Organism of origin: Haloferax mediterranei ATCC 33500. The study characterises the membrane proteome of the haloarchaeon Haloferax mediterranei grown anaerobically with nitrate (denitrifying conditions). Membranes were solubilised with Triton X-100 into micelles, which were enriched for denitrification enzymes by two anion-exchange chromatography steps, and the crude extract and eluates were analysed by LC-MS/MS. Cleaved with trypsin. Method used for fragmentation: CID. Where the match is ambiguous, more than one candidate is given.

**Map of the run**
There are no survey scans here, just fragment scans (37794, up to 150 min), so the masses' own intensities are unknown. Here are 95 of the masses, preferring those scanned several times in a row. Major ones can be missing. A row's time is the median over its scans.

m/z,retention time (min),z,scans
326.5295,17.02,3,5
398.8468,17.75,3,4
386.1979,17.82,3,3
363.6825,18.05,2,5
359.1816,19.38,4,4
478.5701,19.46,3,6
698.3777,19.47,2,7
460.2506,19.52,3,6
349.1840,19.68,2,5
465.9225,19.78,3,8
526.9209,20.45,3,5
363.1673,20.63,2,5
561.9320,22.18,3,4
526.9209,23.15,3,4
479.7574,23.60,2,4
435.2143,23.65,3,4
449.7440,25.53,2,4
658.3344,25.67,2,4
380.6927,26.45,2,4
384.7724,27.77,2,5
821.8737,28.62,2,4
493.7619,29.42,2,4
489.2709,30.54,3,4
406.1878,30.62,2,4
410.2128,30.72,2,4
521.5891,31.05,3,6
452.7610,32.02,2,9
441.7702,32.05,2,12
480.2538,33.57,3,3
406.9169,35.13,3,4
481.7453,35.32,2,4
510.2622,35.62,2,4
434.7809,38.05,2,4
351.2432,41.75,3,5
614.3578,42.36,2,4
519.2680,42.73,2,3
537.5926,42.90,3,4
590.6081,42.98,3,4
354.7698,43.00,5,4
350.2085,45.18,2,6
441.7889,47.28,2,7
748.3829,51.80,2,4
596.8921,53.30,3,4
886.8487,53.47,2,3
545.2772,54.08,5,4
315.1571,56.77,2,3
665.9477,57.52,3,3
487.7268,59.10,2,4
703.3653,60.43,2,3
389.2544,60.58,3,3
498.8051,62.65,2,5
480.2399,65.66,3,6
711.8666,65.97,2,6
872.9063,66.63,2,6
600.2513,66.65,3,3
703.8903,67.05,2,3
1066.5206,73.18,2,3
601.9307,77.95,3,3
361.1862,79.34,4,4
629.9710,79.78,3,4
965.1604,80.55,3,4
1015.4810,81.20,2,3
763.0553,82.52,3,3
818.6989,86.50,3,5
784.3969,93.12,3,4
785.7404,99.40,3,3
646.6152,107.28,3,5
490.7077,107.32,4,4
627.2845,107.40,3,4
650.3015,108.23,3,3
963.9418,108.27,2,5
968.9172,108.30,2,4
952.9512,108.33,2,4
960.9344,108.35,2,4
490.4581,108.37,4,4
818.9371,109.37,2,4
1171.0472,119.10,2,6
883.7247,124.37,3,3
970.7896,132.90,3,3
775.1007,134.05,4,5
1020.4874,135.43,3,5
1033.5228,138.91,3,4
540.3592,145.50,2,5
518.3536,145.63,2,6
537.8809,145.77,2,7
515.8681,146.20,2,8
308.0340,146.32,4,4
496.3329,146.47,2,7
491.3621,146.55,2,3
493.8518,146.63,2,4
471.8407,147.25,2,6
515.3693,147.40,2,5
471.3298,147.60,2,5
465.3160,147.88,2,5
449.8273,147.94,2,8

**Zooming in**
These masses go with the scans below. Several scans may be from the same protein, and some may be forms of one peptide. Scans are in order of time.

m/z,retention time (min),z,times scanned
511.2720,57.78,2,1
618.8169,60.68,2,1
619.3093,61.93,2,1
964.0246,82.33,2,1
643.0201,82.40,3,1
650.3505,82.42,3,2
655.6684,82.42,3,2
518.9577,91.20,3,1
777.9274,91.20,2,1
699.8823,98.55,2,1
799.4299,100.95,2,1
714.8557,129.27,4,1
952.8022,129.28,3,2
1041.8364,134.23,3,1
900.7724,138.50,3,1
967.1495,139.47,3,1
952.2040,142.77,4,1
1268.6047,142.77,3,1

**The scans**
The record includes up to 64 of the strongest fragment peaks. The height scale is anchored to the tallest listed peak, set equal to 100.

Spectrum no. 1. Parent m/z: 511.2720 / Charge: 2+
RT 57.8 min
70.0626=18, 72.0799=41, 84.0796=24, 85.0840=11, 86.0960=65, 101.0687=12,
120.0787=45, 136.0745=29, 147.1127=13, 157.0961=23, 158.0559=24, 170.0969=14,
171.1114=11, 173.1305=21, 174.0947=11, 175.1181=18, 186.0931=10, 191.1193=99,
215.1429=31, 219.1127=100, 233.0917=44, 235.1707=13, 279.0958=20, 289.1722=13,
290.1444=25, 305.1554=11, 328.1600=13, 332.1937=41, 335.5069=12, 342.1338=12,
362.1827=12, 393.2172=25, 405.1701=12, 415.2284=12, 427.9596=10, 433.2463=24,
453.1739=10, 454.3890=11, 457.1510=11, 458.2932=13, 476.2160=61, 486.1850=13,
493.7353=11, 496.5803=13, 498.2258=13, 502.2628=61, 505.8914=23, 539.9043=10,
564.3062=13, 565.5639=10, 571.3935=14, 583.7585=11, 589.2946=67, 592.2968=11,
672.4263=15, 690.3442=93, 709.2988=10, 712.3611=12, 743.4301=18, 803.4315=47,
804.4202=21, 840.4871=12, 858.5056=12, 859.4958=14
Peaks accounted for: imm L/I = 86.0960; imm F = 120.0787; y1 = 175.1181; a2 = 191.1193; b2 = 219.1127; y2 = 290.1444; b3 = 332.1937; y7-H2O^2 = 393.2172; y3 = 405.1701; b4-H2O = 415.2284; b4 = 433.2463; y4 = 476.2160; precursor-H2O^2 = 502.2628; y5 = 589.2946; y6 = 690.3442; y7 = 803.4315
What it could be:
#1 AFLTLADDR	firm, 99%
Source protein: Universal stress protein (uspA, I3R6W5)

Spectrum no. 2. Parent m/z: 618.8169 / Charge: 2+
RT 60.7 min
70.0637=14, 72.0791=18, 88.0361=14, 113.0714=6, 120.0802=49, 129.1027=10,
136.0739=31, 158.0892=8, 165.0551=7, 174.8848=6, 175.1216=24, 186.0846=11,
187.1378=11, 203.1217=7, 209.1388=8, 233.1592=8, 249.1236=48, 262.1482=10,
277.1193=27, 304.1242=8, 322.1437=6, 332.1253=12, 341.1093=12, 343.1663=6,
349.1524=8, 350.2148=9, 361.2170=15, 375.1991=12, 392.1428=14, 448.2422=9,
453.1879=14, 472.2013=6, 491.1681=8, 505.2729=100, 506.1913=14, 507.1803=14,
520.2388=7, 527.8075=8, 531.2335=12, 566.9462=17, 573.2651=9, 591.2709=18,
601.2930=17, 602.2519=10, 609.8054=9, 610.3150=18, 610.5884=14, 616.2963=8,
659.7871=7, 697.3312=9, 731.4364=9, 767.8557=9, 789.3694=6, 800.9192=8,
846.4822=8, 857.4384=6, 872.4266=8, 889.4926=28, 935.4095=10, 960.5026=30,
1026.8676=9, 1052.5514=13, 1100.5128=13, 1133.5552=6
Peaks accounted for: imm V = 72.0791; imm F = 120.0802; y1-NH3 = 158.0892; y1 = 175.1216; a2 = 249.1236; y2 = 262.1482; b2 = 277.1193; y3 = 361.2170; b3 = 392.1428; y4 = 448.2422; internal-EDNI = 472.2013; y5 = 505.2729; b4 = 506.1913; b5-NH3 = 602.2519; precursor-H2O^2 = 609.8054; y7 = 731.4364; b7 = 789.3694; y9 = 960.5026
What it could be:
#1 FEDNILGSVSR	firm, 99%
Source protein: Universal stress protein (uspA, I3R6W5)

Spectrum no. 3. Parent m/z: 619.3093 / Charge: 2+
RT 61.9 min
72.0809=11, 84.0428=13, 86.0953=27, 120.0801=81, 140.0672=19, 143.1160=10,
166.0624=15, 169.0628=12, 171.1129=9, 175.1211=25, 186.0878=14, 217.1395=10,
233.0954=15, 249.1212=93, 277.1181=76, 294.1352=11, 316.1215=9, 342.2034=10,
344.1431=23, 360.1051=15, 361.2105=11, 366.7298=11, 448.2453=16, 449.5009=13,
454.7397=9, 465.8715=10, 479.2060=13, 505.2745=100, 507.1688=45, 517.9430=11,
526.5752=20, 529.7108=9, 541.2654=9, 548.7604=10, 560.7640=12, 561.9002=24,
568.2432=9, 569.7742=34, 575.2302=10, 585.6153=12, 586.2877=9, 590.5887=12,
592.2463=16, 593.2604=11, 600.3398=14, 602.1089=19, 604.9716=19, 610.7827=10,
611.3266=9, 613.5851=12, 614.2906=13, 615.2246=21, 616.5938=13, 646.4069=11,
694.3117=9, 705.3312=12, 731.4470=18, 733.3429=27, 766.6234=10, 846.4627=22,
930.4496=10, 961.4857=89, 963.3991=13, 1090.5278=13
Relative to scan 2, this peptide measures about 0.98 Da heavier. Shared peaks include that scan's b2, y1, y4, y5 and y7. Shifted by that mass: that scan's b4 to 507.1688, y9 to 961.4857.
Peaks accounted for: imm V = 72.0809; imm E-H2O = 84.0428; imm L/I = 86.0953; imm F = 120.0801; internal-LG-CO = 143.1160; internal-LG = 171.1129; y1 = 175.1211; a2 = 249.1212; b2 = 277.1181; internal-N[Deamidated]IL = 342.2034; internal-DN[Deamidated]I = 344.1431; internal-EDN[Deamidated] = 360.1051; y4 = 448.2453; y5 = 505.2745; b4 = 507.1688; y6-H2O = 600.3398; precursor-NH3^2 = 610.7827; y7 = 731.4470; b6 = 733.3429; y8 = 846.4627; y9 = 961.4857; y10 = 1090.5278
What it could be:
#1 FEDN[Deamidated]ILGSVSR	firm, 99%
Source protein: Universal stress protein (uspA, I3R6W5)

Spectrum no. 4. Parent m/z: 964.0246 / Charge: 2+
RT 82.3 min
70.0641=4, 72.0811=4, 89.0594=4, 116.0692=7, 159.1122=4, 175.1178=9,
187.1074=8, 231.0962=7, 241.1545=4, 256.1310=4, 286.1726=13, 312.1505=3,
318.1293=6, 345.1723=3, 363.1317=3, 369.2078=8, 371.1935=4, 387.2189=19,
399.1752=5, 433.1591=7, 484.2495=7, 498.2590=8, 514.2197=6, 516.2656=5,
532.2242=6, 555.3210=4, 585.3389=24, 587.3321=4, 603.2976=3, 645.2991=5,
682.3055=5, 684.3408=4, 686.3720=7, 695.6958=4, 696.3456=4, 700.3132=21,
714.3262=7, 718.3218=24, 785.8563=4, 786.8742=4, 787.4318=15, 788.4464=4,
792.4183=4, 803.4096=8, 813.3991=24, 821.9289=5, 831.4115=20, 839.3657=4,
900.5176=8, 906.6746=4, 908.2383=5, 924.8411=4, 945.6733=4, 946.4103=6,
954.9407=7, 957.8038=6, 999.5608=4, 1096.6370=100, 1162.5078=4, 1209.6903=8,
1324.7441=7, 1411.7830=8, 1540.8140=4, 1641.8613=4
Peaks accounted for: imm P = 70.0641; imm V = 72.0811; a2 = 159.1122; y1 = 175.1178; b2 = 187.1074; internal-TE = 231.0962; b3 = 286.1726; internal-TES = 318.1293; b4-H2O = 369.2078; b4 = 387.2189; internal-TESD = 433.1591; b5-H2O = 498.2590; b5 = 516.2656; y5 = 585.3389; b6 = 603.2976; y6 = 686.3720; b7-H2O = 700.3132; b7 = 718.3218; y7 = 787.4318; a8 = 803.4096; b8-H2O = 813.3991; b8 = 831.4115; y8 = 900.5176; y10 = 1096.6370; y12 = 1324.7441; y13 = 1411.7830; y14 = 1540.8140; y15 = 1641.8613
What it could be:
#1 SVVTESDIPVLTTPIEAR	firm, 99%
Source protein: Universal stress protein (uspA, I3R6W5)

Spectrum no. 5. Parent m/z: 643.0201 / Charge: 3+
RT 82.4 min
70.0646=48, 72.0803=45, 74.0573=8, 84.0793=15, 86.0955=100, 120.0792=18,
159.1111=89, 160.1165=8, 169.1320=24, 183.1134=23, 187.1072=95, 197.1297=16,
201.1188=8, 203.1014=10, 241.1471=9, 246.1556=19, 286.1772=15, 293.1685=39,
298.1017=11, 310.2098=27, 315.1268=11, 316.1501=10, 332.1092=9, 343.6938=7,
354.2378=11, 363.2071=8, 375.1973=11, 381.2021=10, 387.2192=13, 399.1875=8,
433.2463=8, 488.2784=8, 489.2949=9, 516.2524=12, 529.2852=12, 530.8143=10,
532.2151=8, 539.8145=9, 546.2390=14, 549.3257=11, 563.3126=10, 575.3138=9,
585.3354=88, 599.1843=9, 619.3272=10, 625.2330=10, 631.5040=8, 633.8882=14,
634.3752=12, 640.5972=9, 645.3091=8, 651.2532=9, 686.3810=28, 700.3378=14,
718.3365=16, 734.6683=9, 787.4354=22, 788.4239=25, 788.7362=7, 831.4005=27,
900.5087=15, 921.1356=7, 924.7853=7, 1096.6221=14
The same neutral mass as scan 4, in a different charge state and at about the same time. Recurring here: that scan's b4, b7, b8, y5, y6, y7, y8 and y10.
Peaks accounted for: imm P = 70.0646; imm V = 72.0803; imm L/I = 86.0955; a2 = 159.1111; a2 iso1 = 160.1165; internal-PV-CO = 169.1320; b2 = 187.1072; internal-PV = 197.1297; internal-TT = 203.1014; y2 = 246.1556; b3 = 286.1772; y5^2 = 293.1685; internal-IPV = 310.2098; internal-SDI = 316.1501; internal-ESD = 332.1092; y6^2 = 343.6938; y3 = 375.1973; b4 = 387.2192; y4 = 488.2784; y10-H2O^2 = 539.8145; y5 = 585.3354; y6 = 686.3810; b7 = 718.3365; y7 = 787.4354; b8 = 831.4005; y8 = 900.5087; y10 = 1096.6221
What it could be:
#1 SVVTESDIPVLTTPIEAR	firm, 99%
Source protein: Universal stress protein (uspA, I3R6W5)

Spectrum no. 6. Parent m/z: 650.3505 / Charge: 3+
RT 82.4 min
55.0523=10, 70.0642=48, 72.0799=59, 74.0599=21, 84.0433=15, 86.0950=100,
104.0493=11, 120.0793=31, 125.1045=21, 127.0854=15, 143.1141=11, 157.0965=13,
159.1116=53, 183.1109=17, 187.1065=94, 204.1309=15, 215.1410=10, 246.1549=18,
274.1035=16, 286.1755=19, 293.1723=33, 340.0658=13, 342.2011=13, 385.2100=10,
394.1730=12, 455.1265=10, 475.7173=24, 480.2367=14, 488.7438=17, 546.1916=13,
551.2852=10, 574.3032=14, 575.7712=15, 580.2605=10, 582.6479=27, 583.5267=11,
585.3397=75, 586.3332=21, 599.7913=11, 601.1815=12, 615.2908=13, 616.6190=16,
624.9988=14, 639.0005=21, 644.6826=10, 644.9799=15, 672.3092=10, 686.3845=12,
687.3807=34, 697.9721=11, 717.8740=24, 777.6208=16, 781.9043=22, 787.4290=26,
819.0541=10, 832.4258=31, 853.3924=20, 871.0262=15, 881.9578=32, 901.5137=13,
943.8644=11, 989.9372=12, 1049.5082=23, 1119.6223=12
Against scan 5, this peptide measures about 21.99 Da heavier. Recurring here: that scan's b2, b3, y2, y5, y5^2, y6 and y7. Shifted by that mass: scan 5's b8 to 853.3924.
Peaks accounted for: imm P = 70.0642; imm V = 72.0799; imm T = 74.0599; imm E-H2O = 84.0433; imm L/I = 86.0950; a2 = 159.1116; b2 = 187.1065; y2 = 246.1549; b3 = 286.1755; y5^2 = 293.1723; y7-H2O^2 = 385.2100; y5 = 585.3397; y6 = 686.3845; y14^2 = 781.9043; y7 = 787.4290; y15^2 = 832.4258; b8 = 853.3924; y16^2 = 881.9578; b10 = 1049.5082
What it could be:
#1 SVVTESDIPVLTTPIEAR and a sodium ion in place of a proton (+21.982 Da), position not fixed by the fragments	good, 90%
Source protein: Universal stress protein (uspA, I3R6W5)

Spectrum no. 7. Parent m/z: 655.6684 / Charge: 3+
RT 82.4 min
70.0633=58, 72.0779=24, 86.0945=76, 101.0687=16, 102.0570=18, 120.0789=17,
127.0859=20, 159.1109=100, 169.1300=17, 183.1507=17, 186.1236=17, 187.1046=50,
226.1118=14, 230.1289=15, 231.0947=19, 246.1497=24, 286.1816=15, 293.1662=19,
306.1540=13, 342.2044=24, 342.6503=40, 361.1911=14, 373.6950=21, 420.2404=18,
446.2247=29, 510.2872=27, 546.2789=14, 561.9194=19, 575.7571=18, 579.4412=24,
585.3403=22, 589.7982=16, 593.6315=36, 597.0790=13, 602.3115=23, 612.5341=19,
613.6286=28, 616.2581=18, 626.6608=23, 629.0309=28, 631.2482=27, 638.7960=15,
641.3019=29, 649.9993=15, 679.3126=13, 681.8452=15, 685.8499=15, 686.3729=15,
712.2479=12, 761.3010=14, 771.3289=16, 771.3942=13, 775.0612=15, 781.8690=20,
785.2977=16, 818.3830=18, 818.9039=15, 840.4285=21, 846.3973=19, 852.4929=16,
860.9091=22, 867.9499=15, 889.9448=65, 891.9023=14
Peaks accounted for: none
What it could be: not identified

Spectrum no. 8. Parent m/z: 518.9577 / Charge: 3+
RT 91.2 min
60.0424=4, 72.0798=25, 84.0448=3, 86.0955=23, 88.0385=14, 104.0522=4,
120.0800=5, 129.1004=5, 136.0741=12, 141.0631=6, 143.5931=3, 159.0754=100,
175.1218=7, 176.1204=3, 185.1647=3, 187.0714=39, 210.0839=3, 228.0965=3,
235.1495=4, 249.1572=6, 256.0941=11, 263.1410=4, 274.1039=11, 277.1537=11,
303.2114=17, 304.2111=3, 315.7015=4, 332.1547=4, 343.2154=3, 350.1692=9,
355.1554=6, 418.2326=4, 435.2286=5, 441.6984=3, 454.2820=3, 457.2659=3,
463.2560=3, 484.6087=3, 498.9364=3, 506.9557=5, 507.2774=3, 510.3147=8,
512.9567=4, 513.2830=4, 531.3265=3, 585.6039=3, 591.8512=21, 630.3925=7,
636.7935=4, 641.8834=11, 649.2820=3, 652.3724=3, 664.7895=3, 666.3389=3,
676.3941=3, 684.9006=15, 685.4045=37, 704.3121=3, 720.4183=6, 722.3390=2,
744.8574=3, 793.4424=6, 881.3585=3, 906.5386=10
Peaks accounted for: imm V = 72.0798; imm L/I = 86.0955; a1 = 88.0385; imm Y = 136.0741; a2 = 159.0754; y1 = 175.1218; b2 = 187.0714; b3-H2O = 256.0941; internal-VY = 263.1410; b3 = 274.1039; internal-YL = 277.1537; y2 = 303.2114; y5^2 = 315.7015; internal-SVY = 350.1692; b4-H2O = 355.1554; y3 = 418.2326; internal-SVYL = 463.2560; y8^2 = 510.3147; precursor-H2O^3 = 512.9567; precursor-NH3^3 = 513.2830; y4 = 531.3265; y9^2 = 591.8512; y5 = 630.3925; y11-NH3^2 = 676.3941; y11^2 = 684.9006; y12^2 = 720.4183; y6 = 793.4424; y7 = 906.5386
What it could be:
#1 DASVYLLYVLDKR	firm, 99%
Source protein: Universal stress protein (uspA, I3R6W5)

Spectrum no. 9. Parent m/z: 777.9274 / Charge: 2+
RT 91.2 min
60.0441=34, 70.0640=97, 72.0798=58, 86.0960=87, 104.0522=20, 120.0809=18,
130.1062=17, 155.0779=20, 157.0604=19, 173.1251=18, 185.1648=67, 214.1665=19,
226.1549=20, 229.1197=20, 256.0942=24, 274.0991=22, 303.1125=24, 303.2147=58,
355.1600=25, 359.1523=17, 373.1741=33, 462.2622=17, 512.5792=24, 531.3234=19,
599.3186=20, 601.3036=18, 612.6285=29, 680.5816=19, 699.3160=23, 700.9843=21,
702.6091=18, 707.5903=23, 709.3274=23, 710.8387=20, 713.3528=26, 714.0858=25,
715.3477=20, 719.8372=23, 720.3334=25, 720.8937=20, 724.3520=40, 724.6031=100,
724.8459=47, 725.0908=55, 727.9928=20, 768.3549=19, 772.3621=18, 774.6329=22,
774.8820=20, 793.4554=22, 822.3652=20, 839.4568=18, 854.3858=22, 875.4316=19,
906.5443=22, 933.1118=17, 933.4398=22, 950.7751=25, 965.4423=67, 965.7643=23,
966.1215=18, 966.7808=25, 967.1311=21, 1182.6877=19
The same neutral mass as scan 8, at another charge and at about the same time. Recurring here: that scan's b3, y2, y4, y6 and y7.
Peaks accounted for: imm S = 60.0441; imm V = 72.0798; imm L/I = 86.0960; b3-H2O = 256.0942; b3 = 274.0991; y2 = 303.2147; b4-H2O = 355.1600; b4 = 373.1741; y4 = 531.3234; y6 = 793.4554; y7 = 906.5443; y9 = 1182.6877
What it could be:
#1 DASVYLLYVLDKR	firm, 99%
Source protein: Universal stress protein (uspA, I3R6W5)

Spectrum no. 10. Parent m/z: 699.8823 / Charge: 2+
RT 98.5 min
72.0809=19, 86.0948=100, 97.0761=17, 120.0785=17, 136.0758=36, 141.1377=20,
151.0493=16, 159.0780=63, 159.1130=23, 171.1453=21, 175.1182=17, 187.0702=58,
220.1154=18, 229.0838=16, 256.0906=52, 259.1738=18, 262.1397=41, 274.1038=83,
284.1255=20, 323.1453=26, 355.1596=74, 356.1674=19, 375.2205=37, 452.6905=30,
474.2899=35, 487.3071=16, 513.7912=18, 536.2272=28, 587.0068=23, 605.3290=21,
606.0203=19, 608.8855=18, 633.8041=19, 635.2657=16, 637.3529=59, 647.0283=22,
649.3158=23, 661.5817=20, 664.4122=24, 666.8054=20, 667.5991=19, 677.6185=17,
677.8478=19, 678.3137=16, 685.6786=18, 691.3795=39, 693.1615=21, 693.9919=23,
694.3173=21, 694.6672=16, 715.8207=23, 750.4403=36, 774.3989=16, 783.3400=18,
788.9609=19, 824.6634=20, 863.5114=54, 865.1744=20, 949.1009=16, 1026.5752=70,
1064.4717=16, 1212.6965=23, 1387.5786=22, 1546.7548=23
Against scan 9, the neutral mass is about 156.09 Da lighter. The peaks in common include that scan's b3. Moved by the same mass: that scan's y6 to 637.3529 (y5 here), y7 to 750.4403 (y6 here), y9 to 1026.5752 (y8 here).
Peaks accounted for: imm V = 72.0809; imm L/I = 86.0948; imm Y = 136.0758; a2 = 159.0780; b2 = 187.0702; b3-H2O = 256.0906; y2 = 262.1397; b3 = 274.1038; b4-H2O = 355.1596; y3 = 375.2205; y4 = 474.2899; y8^2 = 513.7912; b5 = 536.2272; y5 = 637.3529; b6 = 649.3158; precursor-NH3^2 = 691.3795; y6 = 750.4403; y7 = 863.5114; y8 = 1026.5752; y10 = 1212.6965
What it could be:
#1 DASVYLLYVLDK	firm, 99%
Source protein: Universal stress protein (uspA, I3R6W5)

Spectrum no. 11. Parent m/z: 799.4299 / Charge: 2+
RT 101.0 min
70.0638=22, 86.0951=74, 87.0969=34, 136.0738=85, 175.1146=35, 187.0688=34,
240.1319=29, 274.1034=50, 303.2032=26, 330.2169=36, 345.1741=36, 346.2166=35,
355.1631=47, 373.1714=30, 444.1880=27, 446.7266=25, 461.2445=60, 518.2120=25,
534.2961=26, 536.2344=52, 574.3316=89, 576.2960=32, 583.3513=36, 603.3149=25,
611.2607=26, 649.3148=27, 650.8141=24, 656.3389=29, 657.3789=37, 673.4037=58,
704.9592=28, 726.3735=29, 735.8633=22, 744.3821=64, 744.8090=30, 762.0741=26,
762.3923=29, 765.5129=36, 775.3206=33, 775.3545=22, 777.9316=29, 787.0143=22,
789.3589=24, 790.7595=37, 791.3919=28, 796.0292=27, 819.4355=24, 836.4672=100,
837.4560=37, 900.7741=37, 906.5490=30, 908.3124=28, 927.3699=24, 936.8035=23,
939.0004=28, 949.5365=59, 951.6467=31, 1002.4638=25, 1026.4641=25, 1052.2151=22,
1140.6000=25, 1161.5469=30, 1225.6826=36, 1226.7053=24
Compared with scan 8, this peptide measures about 42.99 Da heavier. Recurring here: scan 8's b2 and b3. Shifted by that mass: scan 8's y4 to 574.3316, y7 to 949.5365.
Peaks accounted for: imm L/I = 86.0951; imm Y = 136.0738; b2 = 187.0688; b3 = 274.1034; a4 = 345.1741; y2 = 346.2166; b4-H2O = 355.1631; b4 = 373.1714; y3 = 461.2445; b5 = 536.2344; y4 = 574.3316; b6 = 649.3148; y5 = 673.4037; b7-H2O = 744.3821; b7 = 762.3923; y6-NH3 = 819.4355; y6 = 836.4672; y7 = 949.5365; y9 = 1225.6826
What it could be:
#1 DASVYLLYVLDK[Carbamyl]R	good, 90%
Source protein: Universal stress protein (uspA, I3R6W5)

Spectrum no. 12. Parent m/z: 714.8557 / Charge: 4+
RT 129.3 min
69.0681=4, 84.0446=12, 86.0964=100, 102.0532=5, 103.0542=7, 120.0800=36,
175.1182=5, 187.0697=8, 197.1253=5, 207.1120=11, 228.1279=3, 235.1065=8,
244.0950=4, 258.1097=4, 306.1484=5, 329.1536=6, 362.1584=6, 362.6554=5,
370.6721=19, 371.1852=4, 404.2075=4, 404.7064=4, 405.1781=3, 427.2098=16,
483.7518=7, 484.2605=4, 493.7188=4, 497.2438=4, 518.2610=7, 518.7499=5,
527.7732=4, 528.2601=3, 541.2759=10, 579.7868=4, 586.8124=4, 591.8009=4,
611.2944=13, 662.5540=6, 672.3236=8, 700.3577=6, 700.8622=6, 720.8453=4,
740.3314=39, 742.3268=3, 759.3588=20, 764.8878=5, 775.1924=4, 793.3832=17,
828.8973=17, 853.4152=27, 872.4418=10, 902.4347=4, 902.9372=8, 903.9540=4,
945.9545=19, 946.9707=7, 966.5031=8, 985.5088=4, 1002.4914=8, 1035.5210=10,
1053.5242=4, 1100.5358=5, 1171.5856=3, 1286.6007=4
Peaks accounted for: imm E-H2O = 84.0446; imm L/I = 86.0964; imm E = 102.0532; imm F = 120.0800; y1 = 175.1182; internal-GE = 187.0697; internal-SF-CO = 207.1120; internal-SF = 235.1065; internal-AGE = 258.1097; b6^2 = 306.1484; b3 = 329.1536; b7-NH3^2 = 362.1584; b7^2 = 370.6721; internal-FAGE = 405.1781; b8^2 = 427.2098; b9^2 = 483.7518; y4 = 484.2605; b5 = 497.2438; b10-H2O^2 = 518.2610; b10-NH3^2 = 518.7499; y5 = 541.2759; b11-H2O^2 = 591.8009; b6 = 611.2944; y6 = 672.3236; y13^2 = 700.3577; y13^2 iso1 = 700.8622; b14-NH3^2 = 720.8453; b7 = 740.3314; y7-NH3 = 742.3268; y7 = 759.3588; y14^2 = 764.8878; y15^2 = 793.3832; y16^2 = 828.8973; b8 = 853.4152; y8 = 872.4418; y17^2 = 902.4347; y17^2 iso1 = 902.9372; y18^2 = 945.9545; b9 = 966.5031; y9 = 985.5088; y19^2 = 1002.4914; b10-H2O = 1035.5210; b10 = 1053.5242; y10 = 1100.5358; y11 = 1171.5856; y12 = 1286.6007
What it could be:
#1 RGDPANEILSFAGEIDADLISMGTHAR	firm, 99%
Source protein: Universal stress protein (uspA, I3R6W5)

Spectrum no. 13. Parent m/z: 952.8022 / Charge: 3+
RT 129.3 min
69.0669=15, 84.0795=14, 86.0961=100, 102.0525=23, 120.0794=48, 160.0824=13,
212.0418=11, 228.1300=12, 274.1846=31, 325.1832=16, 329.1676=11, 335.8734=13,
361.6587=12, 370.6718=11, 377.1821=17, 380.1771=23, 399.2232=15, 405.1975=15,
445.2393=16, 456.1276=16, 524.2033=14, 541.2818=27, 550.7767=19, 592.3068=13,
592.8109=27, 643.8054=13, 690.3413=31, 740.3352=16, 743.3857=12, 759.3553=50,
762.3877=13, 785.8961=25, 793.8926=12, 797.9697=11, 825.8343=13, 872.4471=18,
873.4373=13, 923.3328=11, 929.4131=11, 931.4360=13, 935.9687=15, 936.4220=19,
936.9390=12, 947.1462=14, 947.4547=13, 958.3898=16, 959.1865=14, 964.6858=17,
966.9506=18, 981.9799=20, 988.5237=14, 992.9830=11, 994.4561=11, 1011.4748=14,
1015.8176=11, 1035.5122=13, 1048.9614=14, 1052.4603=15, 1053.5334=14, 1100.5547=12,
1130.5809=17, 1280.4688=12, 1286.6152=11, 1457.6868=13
The same neutral mass as scan 12, in a different charge state and at about the same time. Recurring here: scan 12's b7, b7^2, b10, y5, y7, y8, y10 and y12.
Peaks accounted for: imm L/I = 86.0961; imm F = 120.0794; b7-H2O^2 = 361.6587; b7^2 = 370.6718; y7^2 = 380.1771; y5 = 541.2818; y10^2 = 550.7767; y12^2 = 643.8054; b7 = 740.3352; y7 = 759.3553; b15^2 = 785.8961; y8 = 872.4471; y18-H2O^2 = 936.9390; precursor-NH3^3 = 947.1462; b19^2 = 992.9830; b10-H2O = 1035.5122; b10 = 1053.5334; y10 = 1100.5547; y12 = 1286.6152; b14 = 1457.6868
What it could be:
#1 RGDPANEILSFAGEIDADLISMGTHAR	good, 90%
Source protein: Universal stress protein (uspA, I3R6W5)

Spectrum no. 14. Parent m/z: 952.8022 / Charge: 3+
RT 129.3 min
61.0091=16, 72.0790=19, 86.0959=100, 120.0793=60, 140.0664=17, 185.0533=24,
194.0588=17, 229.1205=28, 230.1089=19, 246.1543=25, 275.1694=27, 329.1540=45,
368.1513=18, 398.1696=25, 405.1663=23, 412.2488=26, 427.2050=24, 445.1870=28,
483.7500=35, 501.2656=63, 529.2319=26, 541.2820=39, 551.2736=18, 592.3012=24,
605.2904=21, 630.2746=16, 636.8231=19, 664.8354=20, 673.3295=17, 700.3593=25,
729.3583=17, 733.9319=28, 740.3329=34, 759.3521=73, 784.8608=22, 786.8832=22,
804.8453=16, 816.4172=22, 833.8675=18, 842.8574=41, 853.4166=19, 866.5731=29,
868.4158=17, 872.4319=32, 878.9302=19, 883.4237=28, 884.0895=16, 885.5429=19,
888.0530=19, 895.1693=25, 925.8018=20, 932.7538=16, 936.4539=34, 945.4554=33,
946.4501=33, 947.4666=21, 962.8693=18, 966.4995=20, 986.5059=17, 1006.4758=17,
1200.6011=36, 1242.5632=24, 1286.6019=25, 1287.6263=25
Same precursor as scan 13 and at about the same time. Shared peaks include that scan's b7, y5, y7, y8 and y12.
Peaks accounted for: imm L/I = 86.0959; imm F = 120.0793; y2 = 246.1543; b3 = 329.1540; internal-DPAN = 398.1696; b8^2 = 427.2050; b9^2 = 483.7500; y5 = 541.2820; b11-NH3^2 = 592.3012; b13^2 = 664.8354; y13^2 = 700.3593; b14^2 = 729.3583; b7 = 740.3329; y7 = 759.3521; y15-NH3^2 = 784.8608; b8 = 853.4166; y8 = 872.4319; b17^2 = 878.9302; b18^2 = 936.4539; b9 = 966.4995; b11 = 1200.6011; y12 = 1286.6019
What it could be:
#1 RGDPANEILSFAGEIDADLISMGTHAR	firm, 99%
Source protein: Universal stress protein (uspA, I3R6W5)

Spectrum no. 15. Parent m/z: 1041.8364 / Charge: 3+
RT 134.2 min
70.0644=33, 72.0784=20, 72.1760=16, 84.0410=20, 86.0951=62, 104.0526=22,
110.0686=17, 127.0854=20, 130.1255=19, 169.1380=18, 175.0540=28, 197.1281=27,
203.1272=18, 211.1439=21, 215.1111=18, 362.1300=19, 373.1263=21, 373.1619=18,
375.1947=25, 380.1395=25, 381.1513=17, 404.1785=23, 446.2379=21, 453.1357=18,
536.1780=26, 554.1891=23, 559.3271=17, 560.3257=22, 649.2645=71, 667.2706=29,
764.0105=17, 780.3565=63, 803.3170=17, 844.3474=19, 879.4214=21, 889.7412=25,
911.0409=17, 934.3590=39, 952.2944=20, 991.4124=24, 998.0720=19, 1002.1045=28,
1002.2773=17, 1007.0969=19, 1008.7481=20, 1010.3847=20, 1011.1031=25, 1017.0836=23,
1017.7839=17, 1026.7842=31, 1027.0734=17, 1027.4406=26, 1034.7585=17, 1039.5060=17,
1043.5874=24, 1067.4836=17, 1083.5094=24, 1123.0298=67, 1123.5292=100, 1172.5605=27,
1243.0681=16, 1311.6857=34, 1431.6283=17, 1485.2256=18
Peaks accounted for: imm P = 70.0644; imm V = 72.0784; imm L/I = 86.0951; imm M = 104.0526; b1 = 175.0540; y4-NH3^2 = 215.1111; y3 = 375.1947; y4 = 446.2379; b3 = 453.1357; b4-H2O = 536.1780; b4 = 554.1891; y5 = 559.3271; b5-H2O = 649.2645; b5 = 667.2706; b6 = 780.3565; b7 = 879.4214; y22^2 = 1123.0298; y22^2 iso1 = 1123.5292; y23^2 = 1172.5605; y13 = 1311.6857
What it could be:
#1 [Carbamyl]-MYDTILVPIDGSDSMMPVVEDAAALAAER	tentative, 40%
#2 none of these	tentative, 60%
Source protein: Universal stress protein (uspA, I3R6W5), if the peptide is right

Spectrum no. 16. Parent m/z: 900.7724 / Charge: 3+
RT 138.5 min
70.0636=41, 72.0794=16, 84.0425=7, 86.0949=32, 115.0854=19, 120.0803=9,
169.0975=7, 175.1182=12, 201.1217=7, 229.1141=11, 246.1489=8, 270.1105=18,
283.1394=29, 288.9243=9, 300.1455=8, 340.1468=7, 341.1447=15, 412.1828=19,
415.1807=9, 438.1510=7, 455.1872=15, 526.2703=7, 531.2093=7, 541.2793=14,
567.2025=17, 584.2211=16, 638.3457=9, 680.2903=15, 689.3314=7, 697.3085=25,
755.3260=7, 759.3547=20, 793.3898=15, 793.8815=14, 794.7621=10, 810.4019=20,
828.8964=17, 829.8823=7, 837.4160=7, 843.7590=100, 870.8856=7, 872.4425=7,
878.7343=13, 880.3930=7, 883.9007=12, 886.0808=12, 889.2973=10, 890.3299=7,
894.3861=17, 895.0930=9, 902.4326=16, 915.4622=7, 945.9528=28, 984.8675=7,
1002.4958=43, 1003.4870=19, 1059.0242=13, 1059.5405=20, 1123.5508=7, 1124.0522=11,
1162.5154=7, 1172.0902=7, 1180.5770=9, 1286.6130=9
Compared with scan 13, the neutral mass is about 156.09 Da lighter. Shared peaks include that scan's y5, y7, y8 and y12.
Peaks accounted for: imm P = 70.0636; imm L/I = 86.0949; imm F = 120.0803; internal-PA = 169.0975; y1 = 175.1182; internal-LS = 201.1217; b3 = 270.1105; internal-PAN = 283.1394; b4 = 341.1447; internal-PANE = 412.1828; internal-GEID = 415.1807; b5 = 455.1872; y5 = 541.2793; b6-NH3 = 567.2025; b6 = 584.2211; internal-PANEIL = 638.3457; b7-NH3 = 680.2903; b7 = 697.3085; y7 = 759.3547; y15^2 = 793.3898; b8 = 810.4019; y16^2 = 828.8964; y8 = 872.4425; b9-NH3 = 880.3930; precursor-NH3^3 = 895.0930; y17^2 = 902.4326; y18^2 = 945.9528; y19^2 = 1002.4958; y20^2 = 1059.0242; y21^2 = 1123.5508; y21^2 iso1 = 1124.0522; y22-NH3^2 = 1172.0902; y22^2 = 1180.5770; y12 = 1286.6130
What it could be:
#1 GDPANEILSFAGEIDADLISMGTHAR	firm, 99%
Source protein: Universal stress protein (uspA, I3R6W5)

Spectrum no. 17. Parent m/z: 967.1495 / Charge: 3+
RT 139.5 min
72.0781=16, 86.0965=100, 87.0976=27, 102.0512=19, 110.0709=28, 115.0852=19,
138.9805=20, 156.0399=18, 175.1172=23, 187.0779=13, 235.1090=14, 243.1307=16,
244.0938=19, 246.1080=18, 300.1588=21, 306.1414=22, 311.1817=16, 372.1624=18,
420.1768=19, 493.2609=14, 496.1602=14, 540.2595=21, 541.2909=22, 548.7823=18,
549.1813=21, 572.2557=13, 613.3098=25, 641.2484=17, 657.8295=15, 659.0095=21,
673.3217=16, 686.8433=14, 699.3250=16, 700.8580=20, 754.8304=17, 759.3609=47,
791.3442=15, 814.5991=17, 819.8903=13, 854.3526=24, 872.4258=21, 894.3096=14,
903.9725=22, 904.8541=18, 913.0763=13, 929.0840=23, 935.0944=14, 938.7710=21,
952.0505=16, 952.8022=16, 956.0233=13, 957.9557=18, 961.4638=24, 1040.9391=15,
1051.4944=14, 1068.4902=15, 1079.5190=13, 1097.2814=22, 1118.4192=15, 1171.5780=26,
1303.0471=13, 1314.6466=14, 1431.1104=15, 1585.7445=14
Peaks accounted for: imm L/I = 86.0965; imm H = 110.0709; y1 = 175.1172; b4^2 = 235.1090; b3 = 372.1624; y9^2 = 493.2609; b5 = 540.2595; y5 = 541.2909; b10^2 = 548.7823; b11-H2O^2 = 613.3098; b12^2 = 657.8295; y7 = 759.3609; y16-H2O^2 = 819.8903; y8 = 872.4258; b18^2 = 957.9557; precursor-NH3^3 = 961.4638; b10-NH3 = 1079.5190; y11 = 1171.5780; b12 = 1314.6466; y15 = 1585.7445
What it could be:
#1 [Carbamyl]-RGDPANEILSFAGEIDADLISMGTHAR	speculative, 35%
#2 none of these	fair, 65%
Source protein: Universal stress protein (uspA, I3R6W5), if the peptide is right

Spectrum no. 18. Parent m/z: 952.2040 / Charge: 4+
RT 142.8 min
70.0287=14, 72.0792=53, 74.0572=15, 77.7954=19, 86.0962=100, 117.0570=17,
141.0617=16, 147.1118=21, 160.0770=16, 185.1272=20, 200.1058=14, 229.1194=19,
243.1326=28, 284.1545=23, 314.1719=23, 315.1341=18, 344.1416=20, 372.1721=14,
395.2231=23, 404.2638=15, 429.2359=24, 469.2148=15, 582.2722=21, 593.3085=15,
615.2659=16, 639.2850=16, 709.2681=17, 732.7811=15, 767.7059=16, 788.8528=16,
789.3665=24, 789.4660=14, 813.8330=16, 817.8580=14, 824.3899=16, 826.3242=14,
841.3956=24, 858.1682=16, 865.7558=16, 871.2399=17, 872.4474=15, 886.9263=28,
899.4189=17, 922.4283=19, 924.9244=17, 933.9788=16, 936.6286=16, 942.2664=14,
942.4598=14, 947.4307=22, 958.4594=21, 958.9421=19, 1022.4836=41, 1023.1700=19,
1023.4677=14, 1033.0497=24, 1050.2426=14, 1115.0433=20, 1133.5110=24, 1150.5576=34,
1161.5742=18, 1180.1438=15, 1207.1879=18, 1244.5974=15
Peaks accounted for: imm V = 72.0792; imm L/I = 86.0962; b2 = 229.1194; internal-LEA = 314.1719; y16^2 = 886.9263; y17^2 = 922.4283; precursor-NH3^4 = 947.4307; y19^2 = 1022.4836
What it could be:
#1 LDEVYEELEAQGEAALEAAAEIMAEHGVDAETMLR selected as M+2	speculative, 25%
#2 none of these	fair, 75%
Source protein: Universal stress protein (uspA, I3R6W5), if the peptide is right

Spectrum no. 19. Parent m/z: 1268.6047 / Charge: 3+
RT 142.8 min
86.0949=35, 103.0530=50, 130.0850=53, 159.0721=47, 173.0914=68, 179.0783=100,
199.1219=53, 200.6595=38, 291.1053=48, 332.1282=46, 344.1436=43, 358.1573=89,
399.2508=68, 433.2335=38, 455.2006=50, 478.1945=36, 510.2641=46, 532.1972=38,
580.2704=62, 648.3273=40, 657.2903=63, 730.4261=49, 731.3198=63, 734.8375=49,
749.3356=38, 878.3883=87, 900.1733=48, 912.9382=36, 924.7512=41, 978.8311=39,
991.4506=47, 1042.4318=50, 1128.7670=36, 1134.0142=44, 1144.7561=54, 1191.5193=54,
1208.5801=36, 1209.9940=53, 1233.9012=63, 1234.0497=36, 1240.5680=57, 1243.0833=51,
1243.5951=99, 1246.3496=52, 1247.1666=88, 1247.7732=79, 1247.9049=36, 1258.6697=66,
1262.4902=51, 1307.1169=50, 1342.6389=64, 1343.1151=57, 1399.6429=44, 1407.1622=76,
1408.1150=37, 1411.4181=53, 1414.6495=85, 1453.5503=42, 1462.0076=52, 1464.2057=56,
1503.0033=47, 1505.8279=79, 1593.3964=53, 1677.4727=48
Peaks accounted for: imm L/I = 86.0949; internal-MAE = 332.1282; internal-DEV = 344.1436; b3 = 358.1573; b6-H2O = 731.3198; b6 = 749.3356; b7 = 878.3883; b8 = 991.4506; b10 = 1191.5193; y11-NH3 = 1240.5680; y24^2 = 1243.0833; y24^2 iso1 = 1243.5951; y25^2 = 1307.1169; y26^2 = 1342.6389; b26^2 = 1407.1622
What it could be:
#1 LDEVYEELEAQGEAALEAAAEIMAEHGVDAETMLR	tentative, 60%
#2 none of these	tentative, 40%
Source protein: Universal stress protein (uspA, I3R6W5), if the peptide is right

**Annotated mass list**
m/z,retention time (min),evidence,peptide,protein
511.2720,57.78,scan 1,AFLTLADDR,uspA
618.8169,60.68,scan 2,FEDNILGSVSR,uspA
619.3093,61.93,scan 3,FEDN[Deamidated]ILGSVSR,uspA
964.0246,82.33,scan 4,SVVTESDIPVLTTPIEAR,uspA
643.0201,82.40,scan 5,SVVTESDIPVLTTPIEAR,uspA
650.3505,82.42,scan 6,"SVVTESDIPVLTTPIEAR and a sodium ion in place of a proton (+21.982 Da), position not fixed by the fragments",uspA
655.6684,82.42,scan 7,unknown,-
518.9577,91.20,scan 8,DASVYLLYVLDKR,uspA
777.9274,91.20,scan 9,DASVYLLYVLDKR,uspA
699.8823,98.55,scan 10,DASVYLLYVLDK,uspA
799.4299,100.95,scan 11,DASVYLLYVLDK[Carbamyl]R,uspA
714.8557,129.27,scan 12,RGDPANEILSFAGEIDADLISMGTHAR,uspA
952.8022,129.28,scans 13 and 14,RGDPANEILSFAGEIDADLISMGTHAR,uspA
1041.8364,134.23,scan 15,[Carbamyl]-MYDTILVPIDGSDSMMPVVEDAAALAAER (only a guess),"uspA, if the peptide is right"
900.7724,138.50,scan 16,GDPANEILSFAGEIDADLISMGTHAR,uspA
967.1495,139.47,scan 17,[Carbamyl]-RGDPANEILSFAGEIDADLISMGTHAR (only a guess),"uspA, if the peptide is right"
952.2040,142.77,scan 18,LDEVYEELEAQGEAALEAAAEIMAEHGVDAETMLR selected as M+2 (only a guess),"uspA, if the peptide is right"
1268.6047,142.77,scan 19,LDEVYEELEAQGEAALEAAAEIMAEHGVDAETMLR (uncertain),"uspA, if the peptide is right"

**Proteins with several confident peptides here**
- Scans 1, 2, 3, 4, 5, 6, 8, 9, 10, 11, 12, 13, 14 and 16: 7 peptides of Universal stress protein (uspA, I3R6W5). These scans cover residues 30-51 and 87-142 of its 142 residues. Scans 15, 17, 18 and 19 may belong here too.